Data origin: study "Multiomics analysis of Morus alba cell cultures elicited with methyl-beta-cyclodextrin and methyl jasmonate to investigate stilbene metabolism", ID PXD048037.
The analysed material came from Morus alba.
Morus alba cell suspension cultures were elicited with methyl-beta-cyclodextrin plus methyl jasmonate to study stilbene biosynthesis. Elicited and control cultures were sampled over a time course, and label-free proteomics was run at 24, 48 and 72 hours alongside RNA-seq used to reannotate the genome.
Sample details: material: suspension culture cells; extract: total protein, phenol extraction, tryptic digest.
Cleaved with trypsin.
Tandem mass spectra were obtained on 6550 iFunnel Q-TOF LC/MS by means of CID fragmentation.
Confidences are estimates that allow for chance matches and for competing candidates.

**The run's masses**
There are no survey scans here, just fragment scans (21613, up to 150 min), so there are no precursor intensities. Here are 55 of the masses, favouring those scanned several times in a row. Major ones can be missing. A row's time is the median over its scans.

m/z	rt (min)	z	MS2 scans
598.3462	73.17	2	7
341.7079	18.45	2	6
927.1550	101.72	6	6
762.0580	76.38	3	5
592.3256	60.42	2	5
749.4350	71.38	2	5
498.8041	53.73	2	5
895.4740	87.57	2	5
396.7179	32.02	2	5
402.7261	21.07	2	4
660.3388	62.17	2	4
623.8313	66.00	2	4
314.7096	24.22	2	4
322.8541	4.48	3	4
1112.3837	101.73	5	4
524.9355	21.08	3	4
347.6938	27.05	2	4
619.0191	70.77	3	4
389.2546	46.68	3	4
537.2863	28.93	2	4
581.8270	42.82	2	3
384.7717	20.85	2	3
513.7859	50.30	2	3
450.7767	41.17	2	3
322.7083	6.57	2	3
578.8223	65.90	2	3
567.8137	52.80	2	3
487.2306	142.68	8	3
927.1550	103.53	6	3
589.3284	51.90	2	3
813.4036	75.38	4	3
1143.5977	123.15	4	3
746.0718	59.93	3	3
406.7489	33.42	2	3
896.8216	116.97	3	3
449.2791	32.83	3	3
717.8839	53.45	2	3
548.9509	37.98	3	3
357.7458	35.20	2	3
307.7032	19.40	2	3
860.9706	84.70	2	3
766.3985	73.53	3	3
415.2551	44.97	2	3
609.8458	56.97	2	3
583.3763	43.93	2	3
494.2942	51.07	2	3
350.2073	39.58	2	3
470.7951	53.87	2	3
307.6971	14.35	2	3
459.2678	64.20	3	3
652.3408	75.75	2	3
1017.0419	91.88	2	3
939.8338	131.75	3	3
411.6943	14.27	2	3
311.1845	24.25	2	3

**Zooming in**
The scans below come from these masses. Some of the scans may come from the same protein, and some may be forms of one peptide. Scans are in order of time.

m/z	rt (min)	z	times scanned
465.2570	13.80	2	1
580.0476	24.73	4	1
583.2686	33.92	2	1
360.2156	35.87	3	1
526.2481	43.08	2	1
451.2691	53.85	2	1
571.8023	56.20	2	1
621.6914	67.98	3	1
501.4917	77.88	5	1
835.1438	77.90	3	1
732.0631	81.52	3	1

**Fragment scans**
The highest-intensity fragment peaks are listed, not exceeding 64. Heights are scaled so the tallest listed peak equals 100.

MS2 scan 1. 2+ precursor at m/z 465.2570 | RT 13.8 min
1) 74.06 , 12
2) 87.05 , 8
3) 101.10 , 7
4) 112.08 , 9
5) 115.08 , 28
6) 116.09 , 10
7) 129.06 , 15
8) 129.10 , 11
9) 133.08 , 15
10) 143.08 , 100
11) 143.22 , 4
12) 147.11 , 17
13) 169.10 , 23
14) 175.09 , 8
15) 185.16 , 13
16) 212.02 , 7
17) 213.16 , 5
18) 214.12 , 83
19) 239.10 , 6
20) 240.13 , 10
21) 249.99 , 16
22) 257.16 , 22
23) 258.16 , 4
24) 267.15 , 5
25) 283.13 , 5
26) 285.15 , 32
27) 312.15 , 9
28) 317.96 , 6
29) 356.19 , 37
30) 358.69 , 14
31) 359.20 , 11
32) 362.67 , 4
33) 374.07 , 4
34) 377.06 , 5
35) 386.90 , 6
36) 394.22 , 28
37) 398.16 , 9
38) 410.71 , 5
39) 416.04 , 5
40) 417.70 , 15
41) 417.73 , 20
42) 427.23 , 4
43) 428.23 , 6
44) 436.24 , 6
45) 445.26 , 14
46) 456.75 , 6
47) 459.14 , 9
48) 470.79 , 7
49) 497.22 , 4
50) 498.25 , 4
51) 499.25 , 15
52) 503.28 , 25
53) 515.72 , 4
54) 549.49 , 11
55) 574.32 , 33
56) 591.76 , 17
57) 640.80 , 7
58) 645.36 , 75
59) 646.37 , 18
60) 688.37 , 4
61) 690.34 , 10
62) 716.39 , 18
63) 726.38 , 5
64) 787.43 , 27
Suggested sequence: AAAAAAADVAK
How sure: 0.99
Protein: Peroxisomal membrane protein PEX14 (L484_015016, W9RQB1, Morus notabilis)
Fragment ions:
- b2, 143.08
- b3, 214.12
- y7, 645.36
- b5, 356.19
- y6, 574.32
- b4, 285.15
- a2, 115.08
- y9 2+, 394.22
- y9, 787.43
- y5, 503.28
- a4, 257.16
- y8, 716.39
- y1, 147.11
- y8 2+, 358.69
- precursor-NH3 2+, 456.75
- b4-H2O, 267.15
- b6, 427.23

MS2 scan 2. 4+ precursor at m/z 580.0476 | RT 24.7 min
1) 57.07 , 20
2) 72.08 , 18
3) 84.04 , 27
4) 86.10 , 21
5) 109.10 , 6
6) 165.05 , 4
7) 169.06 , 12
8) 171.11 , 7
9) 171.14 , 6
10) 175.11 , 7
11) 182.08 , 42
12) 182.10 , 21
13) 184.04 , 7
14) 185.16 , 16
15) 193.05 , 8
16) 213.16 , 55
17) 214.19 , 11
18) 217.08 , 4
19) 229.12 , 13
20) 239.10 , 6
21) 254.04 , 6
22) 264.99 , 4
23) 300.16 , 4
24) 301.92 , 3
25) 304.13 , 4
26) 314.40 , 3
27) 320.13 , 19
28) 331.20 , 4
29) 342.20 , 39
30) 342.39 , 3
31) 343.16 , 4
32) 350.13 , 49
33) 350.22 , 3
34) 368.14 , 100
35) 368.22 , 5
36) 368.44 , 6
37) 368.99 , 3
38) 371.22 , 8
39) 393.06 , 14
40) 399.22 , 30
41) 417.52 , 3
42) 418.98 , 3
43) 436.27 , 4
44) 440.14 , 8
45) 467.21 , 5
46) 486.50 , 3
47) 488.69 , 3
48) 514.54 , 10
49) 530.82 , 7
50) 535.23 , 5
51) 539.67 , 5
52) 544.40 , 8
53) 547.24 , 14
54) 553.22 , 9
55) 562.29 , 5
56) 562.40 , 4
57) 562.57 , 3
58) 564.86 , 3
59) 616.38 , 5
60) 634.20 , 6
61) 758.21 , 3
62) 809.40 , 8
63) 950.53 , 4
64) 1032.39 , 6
Suggested sequence: none found

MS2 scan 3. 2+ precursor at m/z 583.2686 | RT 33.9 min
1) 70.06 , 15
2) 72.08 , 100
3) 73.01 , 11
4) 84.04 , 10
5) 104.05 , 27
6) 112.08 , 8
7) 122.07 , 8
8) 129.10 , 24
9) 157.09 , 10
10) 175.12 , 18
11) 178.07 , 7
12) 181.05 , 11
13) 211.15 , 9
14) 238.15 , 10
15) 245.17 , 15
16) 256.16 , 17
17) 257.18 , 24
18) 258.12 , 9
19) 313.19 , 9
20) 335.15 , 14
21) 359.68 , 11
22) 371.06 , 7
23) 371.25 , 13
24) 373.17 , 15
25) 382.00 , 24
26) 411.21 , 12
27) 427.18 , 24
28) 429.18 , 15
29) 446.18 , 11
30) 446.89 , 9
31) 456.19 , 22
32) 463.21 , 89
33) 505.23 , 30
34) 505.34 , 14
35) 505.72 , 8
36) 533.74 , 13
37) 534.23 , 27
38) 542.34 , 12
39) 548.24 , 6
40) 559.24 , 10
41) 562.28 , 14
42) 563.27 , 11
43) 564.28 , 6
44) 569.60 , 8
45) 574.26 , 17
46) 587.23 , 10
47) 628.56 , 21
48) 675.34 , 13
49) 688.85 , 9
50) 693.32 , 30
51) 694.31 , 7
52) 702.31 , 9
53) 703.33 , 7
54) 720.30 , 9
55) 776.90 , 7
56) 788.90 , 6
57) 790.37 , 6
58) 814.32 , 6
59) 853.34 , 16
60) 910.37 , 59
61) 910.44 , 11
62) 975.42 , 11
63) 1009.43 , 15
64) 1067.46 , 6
Suggested sequence: VGVGC(cam)MVGAC(cam)R
How sure: 0.99
Protein: mannitol dehydrogenase (L484_002334, W9R066, Morus notabilis)
Fragment ions:
- Imm-V, 72.08
- y4, 463.21
- y8, 910.37
- y9 2+, 505.23
- y6, 693.32
- Imm-M, 104.05
- y7 2+, 427.18
- a2, 129.10
- y1, 175.12
- precursor-H2O 2+, 574.26
- y7, 853.34
- y9, 1009.43
- y2, 335.15
- y5, 562.28
- y10 2+, 533.74
- y4-NH3, 446.18
- b3-H2O, 238.15
- b4, 313.19
- b7, 703.33

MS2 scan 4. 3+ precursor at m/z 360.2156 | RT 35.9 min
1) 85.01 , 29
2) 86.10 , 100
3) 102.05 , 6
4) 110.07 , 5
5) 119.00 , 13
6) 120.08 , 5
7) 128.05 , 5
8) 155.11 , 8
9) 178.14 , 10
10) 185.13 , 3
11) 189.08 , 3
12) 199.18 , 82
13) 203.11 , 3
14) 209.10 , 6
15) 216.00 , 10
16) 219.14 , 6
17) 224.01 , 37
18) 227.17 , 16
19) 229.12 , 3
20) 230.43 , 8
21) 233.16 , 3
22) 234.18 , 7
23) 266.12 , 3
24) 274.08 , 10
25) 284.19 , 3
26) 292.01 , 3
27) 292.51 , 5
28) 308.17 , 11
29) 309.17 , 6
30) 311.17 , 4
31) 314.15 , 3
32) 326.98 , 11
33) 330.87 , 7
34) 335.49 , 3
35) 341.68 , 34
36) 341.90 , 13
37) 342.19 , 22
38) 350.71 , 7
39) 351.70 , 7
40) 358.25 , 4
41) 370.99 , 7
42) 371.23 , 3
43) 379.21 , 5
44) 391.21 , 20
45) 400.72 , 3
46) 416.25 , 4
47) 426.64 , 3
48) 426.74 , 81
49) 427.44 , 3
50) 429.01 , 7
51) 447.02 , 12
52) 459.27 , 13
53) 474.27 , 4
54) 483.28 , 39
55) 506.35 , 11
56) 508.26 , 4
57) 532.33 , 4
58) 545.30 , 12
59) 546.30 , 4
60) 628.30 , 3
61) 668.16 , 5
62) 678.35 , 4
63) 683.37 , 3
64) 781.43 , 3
Suggested sequence: LIAVHAGLER
How sure: 0.90
Protein: Calcineurin-like phosphoesterase domain-containing protein (L484_013787, W9QSX9, Morus notabilis)
Fragment ions:
- Imm-L/I, 86.10
- a2, 199.18
- y8 2+, 426.74
- y9 2+, 483.28
- y6 2+, 341.68
- y7 2+, 391.21
- b2, 227.17
- y5, 545.30
- internal AVH, 308.17
- Imm-H, 110.07
- internal AVHA, 379.21
- y4, 474.27
- y7, 781.43

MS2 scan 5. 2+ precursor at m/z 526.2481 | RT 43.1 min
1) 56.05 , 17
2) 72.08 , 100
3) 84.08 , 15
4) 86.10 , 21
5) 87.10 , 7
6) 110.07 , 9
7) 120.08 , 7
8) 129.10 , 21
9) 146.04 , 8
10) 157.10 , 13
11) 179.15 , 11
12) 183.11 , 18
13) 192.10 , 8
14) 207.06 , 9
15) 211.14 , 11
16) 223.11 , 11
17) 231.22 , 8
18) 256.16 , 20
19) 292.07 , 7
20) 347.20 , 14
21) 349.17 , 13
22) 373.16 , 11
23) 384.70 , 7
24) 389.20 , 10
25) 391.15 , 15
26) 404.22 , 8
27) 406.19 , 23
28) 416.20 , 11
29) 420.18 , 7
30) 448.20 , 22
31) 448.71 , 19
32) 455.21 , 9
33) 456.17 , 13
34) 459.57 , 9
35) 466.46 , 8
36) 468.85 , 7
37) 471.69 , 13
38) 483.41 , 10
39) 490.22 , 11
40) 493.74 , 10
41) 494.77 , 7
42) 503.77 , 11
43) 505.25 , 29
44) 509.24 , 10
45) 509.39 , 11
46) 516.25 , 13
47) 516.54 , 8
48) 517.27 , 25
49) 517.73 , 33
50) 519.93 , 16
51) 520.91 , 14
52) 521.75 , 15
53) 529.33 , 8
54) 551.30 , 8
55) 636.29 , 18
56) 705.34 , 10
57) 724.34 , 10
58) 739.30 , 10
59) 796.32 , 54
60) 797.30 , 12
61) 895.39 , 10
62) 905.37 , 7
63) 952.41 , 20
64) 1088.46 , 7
Against scan 3, the neutral mass is about 114.04 Da lighter. Moved by the same mass, divided by the ion's charge: that scan's y4 to 349.17 (y3 here), y7 to 739.30, y8 to 796.32, y9 to 895.39, y9 2+ to 448.20.
Suggested sequence: VGVGCMVGACR
How sure: 0.99
Protein: mannitol dehydrogenase (L484_002334, W9R066, Morus notabilis)
Fragment ions:
- Imm-V, 72.08
- y8, 796.32
- precursor-NH3 2+, 517.73
- y5, 505.25
- y4, 406.19
- y9 2+, 448.20
- a2, 129.10
- b3, 256.16
- y10, 952.41
- y6, 636.29
- internal VGCM, 391.15
- y3, 349.17
- b2, 157.10
- b5, 416.20
- y9, 895.39
- y7, 739.30

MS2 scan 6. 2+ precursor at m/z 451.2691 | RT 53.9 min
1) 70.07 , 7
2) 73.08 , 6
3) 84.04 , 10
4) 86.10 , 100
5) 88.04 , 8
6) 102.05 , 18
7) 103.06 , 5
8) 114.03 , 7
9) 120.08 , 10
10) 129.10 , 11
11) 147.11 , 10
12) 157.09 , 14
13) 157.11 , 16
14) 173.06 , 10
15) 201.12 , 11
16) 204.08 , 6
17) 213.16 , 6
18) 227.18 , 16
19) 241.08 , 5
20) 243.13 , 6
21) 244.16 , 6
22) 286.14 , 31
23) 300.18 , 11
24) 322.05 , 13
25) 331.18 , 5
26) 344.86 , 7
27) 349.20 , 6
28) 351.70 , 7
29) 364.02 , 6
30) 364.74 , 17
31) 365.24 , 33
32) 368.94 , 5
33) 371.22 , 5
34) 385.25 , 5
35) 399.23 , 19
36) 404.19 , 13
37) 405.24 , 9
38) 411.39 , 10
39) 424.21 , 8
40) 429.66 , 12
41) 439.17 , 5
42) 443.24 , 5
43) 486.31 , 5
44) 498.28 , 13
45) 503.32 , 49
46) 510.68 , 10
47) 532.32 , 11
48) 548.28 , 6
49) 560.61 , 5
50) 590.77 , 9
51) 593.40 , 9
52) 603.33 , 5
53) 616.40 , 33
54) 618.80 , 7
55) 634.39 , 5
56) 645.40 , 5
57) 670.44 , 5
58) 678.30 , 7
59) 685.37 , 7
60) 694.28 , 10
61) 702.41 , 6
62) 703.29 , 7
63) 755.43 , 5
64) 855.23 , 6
Suggested sequence: DGLIVSLGK
How sure: 0.30
Lower-ranked matches: none of these (confidence 0.70)
Protein: Urease (ure, B9A9C8, Morus alba), if the peptide is right
Fragment ions:
- Imm-L/I, 86.10
- y5, 503.32
- y6, 616.40
- y7 2+, 365.24
- b3, 286.14
- b4, 399.23
- b5, 498.28
- y1-H2O, 129.10
- b2, 173.06
- y1, 147.11
- internal IV, 213.16
- a4, 371.22
- b8, 755.43

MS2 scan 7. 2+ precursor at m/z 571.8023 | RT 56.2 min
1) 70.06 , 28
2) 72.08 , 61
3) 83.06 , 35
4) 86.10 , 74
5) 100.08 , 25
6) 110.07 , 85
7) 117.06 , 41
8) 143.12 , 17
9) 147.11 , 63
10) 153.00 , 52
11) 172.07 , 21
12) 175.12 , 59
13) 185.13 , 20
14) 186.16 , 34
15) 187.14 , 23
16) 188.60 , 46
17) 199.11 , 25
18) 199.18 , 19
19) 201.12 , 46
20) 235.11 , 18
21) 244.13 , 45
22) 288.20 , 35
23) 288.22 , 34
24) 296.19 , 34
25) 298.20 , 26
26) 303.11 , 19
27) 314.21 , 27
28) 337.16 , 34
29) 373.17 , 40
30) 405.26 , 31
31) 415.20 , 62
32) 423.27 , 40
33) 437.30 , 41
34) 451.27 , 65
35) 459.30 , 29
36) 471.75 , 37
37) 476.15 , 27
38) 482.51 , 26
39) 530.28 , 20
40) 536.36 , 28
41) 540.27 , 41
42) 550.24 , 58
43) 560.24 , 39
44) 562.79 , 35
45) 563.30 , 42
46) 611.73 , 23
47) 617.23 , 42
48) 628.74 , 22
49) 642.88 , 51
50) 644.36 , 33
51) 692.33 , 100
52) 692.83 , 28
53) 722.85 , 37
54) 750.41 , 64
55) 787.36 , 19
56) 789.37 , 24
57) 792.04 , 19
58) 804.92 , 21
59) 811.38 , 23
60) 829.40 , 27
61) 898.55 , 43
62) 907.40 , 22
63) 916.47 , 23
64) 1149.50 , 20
Suggested sequence: VTIHPSFGER
How sure: 0.45
Lower-ranked matches: none of these (confidence 0.55)
Protein: Cysteine synthase (L484_012393, W9QLN4, Morus notabilis), if the peptide is right
Fragment ions:
- y6, 692.33
- Imm-H, 110.07
- Imm-L/I, 86.10
- b4, 451.27
- y7 2+, 415.20
- Imm-V, 72.08
- y1, 175.12
- b2, 201.12
- precursor-NH3 2+, 563.30
- a4, 423.27
- y8 2+, 471.75
- b3-H2O, 296.19
- Imm-P, 70.06
- y7, 829.40
- b3, 314.21
- y7-H2O, 811.38

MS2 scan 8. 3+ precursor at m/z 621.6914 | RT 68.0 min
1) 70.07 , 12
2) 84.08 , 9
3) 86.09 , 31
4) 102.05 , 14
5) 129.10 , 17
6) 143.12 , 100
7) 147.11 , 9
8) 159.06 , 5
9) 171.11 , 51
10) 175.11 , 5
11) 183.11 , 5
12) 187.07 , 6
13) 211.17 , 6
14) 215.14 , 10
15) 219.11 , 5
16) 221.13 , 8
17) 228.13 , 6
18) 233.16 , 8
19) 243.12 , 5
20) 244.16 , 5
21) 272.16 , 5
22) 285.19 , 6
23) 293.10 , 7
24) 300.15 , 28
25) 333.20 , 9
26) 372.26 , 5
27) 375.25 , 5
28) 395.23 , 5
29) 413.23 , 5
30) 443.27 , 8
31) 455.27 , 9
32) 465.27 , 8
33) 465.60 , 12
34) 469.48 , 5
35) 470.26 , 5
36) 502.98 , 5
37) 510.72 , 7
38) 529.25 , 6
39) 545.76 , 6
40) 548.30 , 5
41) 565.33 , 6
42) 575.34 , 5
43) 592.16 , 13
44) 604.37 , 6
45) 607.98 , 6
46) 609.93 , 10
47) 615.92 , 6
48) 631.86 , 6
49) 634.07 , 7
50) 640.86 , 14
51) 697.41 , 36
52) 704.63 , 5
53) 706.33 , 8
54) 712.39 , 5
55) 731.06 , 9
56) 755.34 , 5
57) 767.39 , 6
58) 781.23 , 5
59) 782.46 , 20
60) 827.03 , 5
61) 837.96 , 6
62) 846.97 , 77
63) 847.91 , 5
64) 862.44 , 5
Suggested sequence: GIEGIIEIENPNLVKPK
How sure: 0.99
Protein: Casein kinase substrate phosphoprotein PP28 domain-containing protein (L484_000432, W9T2I1, Morus notabilis)
Fragment ions:
- a2, 143.12
- y15 2+, 846.97
- b2, 171.11
- y12 2+, 697.41
- Imm-L/I, 86.09
- b3, 300.15
- y14 2+, 782.46
- y1-H2O, 129.10
- y11 2+, 640.86
- Imm-E, 102.05
- Imm-P, 70.07
- y8 2+, 455.27
- y1, 147.11
- Imm-K-NH3, 84.08
- y15-H2O 2+, 837.96
- internal NL, 228.13
- y11-H2O 2+, 631.86
- b6-H2O, 565.33
- internal EG, 187.07
- b5, 470.26
- y2, 244.16
- y3, 372.26
- b7, 712.39
- a3, 272.16

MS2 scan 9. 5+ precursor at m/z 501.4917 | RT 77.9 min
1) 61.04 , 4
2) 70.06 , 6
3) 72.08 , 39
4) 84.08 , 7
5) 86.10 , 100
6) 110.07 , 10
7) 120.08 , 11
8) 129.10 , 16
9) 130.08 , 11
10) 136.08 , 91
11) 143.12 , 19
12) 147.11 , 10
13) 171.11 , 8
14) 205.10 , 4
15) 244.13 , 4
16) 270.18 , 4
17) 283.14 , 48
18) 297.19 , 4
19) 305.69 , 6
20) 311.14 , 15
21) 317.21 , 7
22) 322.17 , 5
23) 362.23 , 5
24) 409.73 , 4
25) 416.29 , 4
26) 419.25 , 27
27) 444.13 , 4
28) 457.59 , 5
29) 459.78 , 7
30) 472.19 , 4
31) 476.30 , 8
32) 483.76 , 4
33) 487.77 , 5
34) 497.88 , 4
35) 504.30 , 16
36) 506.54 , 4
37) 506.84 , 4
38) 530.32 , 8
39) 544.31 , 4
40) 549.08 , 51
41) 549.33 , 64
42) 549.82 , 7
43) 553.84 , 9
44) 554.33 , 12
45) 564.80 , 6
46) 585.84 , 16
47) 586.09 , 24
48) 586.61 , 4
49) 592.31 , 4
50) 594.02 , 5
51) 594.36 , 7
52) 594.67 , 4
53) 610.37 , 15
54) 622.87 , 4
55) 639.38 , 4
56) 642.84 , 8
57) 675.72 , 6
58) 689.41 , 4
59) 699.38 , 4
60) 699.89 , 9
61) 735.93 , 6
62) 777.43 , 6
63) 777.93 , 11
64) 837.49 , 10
Suggested sequence: YFGLDKPGLHVGIVGLGGLGHVAVK
How sure: 0.99
Protein: mannitol dehydrogenase (L484_002334, W9R066, Morus notabilis)
Fragment ions:
- Imm-L/I, 86.10
- Imm-Y, 136.08
- a2, 283.14
- Imm-V, 72.08
- y9 2+, 419.25
- internal GL-CO, 143.12
- y1-H2O, 129.10
- y11 2+, 504.30
- y6, 610.37
- b2, 311.14
- Imm-F, 120.08
- y1-NH3, 130.08
- Imm-H, 110.07
- y1, 147.11
- y9, 837.49
- y12 2+, 553.84
- internal GL, 171.11
- b12 2+, 642.84
- y3, 317.21
- Imm-K-NH3, 84.08
- b10 2+, 564.80
- y6 2+, 305.69
- Imm-P, 70.06
- b15 2+, 777.43
- y19 3+, 594.02
- y7 2+, 362.23
- b13 2+, 699.38
- precursor-H2O 5+, 497.88
- internal FG, 205.10
- y4, 416.29
- internal DK, 244.13
- internal VGI, 270.18

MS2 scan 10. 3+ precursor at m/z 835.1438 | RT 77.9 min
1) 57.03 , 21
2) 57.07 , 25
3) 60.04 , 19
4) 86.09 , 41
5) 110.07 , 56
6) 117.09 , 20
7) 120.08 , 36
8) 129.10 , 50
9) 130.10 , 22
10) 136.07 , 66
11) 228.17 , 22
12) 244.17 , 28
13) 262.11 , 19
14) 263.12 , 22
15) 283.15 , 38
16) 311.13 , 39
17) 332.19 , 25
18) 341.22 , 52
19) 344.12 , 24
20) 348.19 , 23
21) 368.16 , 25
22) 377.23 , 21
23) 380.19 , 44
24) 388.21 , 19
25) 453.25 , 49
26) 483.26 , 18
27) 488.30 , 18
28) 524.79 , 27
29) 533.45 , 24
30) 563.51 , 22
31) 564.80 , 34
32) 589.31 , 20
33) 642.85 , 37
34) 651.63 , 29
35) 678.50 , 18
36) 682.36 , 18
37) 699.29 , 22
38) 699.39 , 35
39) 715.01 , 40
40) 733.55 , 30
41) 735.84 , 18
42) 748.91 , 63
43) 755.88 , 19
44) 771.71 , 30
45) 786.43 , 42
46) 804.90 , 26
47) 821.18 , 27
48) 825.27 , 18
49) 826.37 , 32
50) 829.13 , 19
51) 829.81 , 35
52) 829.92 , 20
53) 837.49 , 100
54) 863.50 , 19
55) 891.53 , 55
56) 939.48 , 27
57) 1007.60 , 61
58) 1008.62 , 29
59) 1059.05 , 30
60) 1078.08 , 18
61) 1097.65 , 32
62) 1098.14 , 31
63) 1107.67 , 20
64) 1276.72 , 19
The same neutral mass as scan 9, at another charge and at about the same time. The peaks in common include scan 9's b2, b10 2+, b12 2+, b13 2+ and y9.
Suggested sequence: YFGLDKPGLHVGIVGLGGLGHVAVK
How sure: 0.90
Protein: mannitol dehydrogenase (L484_002334, W9R066, Morus notabilis)
Fragment ions:
- y9, 837.49
- Imm-Y, 136.07
- b14 2+, 748.91
- y11, 1007.60
- Imm-H, 110.07
- internal LGGL, 341.22
- Imm-L/I, 86.09
- b2, 311.13
- a2, 283.15
- b12 2+, 642.85
- Imm-F, 120.08
- b13 2+, 699.39
- b10 2+, 564.80
- b3, 368.16
- precursor-H2O 3+, 829.13

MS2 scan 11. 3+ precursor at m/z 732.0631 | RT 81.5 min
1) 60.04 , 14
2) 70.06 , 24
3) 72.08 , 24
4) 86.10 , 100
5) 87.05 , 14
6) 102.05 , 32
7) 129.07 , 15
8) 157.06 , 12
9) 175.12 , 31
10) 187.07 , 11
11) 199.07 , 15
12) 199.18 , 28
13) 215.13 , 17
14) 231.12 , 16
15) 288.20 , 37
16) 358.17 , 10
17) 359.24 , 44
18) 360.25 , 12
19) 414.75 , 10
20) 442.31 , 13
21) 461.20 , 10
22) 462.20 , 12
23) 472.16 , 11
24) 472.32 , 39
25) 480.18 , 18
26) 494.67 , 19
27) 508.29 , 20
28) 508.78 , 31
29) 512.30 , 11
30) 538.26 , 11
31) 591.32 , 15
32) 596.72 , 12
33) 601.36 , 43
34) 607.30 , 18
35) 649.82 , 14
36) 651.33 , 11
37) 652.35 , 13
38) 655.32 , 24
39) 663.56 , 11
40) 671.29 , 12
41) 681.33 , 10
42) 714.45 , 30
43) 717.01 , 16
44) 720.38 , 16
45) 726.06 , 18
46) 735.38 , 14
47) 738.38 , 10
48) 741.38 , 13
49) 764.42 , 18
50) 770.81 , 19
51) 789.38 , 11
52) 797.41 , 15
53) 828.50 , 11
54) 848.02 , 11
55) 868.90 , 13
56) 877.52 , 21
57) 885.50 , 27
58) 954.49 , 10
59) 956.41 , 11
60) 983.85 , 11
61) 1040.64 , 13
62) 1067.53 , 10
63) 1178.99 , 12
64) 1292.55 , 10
Suggested sequence: LITIHDAISSEEGNLELALR
How sure: 0.99
Protein: Urease (ure, B9A9C8, Morus alba)
Fragment ions:
- Imm-L/I, 86.10
- y3, 359.24
- y5, 601.36
- y4, 472.32
- y2, 288.20
- Imm-E, 102.05
- y1, 175.12
- y6, 714.45
- a2, 199.18
- y8, 885.50
- b8, 877.52
- y11-NH3 2+, 607.30
- b7, 764.42
- precursor-H2O 3+, 726.06
- b15 2+, 797.41
- Imm-S, 60.04
- Imm-N, 87.05
- y7, 828.50
- y7 2+, 414.75

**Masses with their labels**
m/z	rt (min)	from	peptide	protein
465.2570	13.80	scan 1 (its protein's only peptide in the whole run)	AAAAAAADVAK	Peroxisomal membrane protein PEX14 (W9RQB1) (rests on one peptide)
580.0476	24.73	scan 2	unlabelled	-
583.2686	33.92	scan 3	VGVGC(cam)MVGAC(cam)R	mannitol dehydrogenase (W9R066)
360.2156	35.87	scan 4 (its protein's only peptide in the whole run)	LIAVHAGLER	Calcineurin-like phosphoesterase domain-containing protein (W9QSX9) (rests on one peptide)
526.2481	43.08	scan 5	VGVGCMVGACR	mannitol dehydrogenase (W9R066)
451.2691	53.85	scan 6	DGLIVSLGK (only a guess)	ure, if the peptide is right
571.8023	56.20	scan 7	VTIHPSFGER (only a guess)	Cysteine synthase (W9QLN4), if the peptide is right
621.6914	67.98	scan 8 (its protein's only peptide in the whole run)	GIEGIIEIENPNLVKPK	Casein kinase substrate phosphoprotein PP28 domain-containing protein (W9T2I1) (rests on one peptide)
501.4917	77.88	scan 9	YFGLDKPGLHVGIVGLGGLGHVAVK	mannitol dehydrogenase (W9R066)
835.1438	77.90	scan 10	YFGLDKPGLHVGIVGLGGLGHVAVK	mannitol dehydrogenase (W9R066)
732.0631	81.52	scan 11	LITIHDAISSEEGNLELALR	ure

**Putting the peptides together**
- Scans 3, 5, 9 and 10: 2 peptides of mannitol dehydrogenase (L484_002334, W9R066, Morus notabilis). These scans cover residues 94-104 and 177-201 of its 364 residues.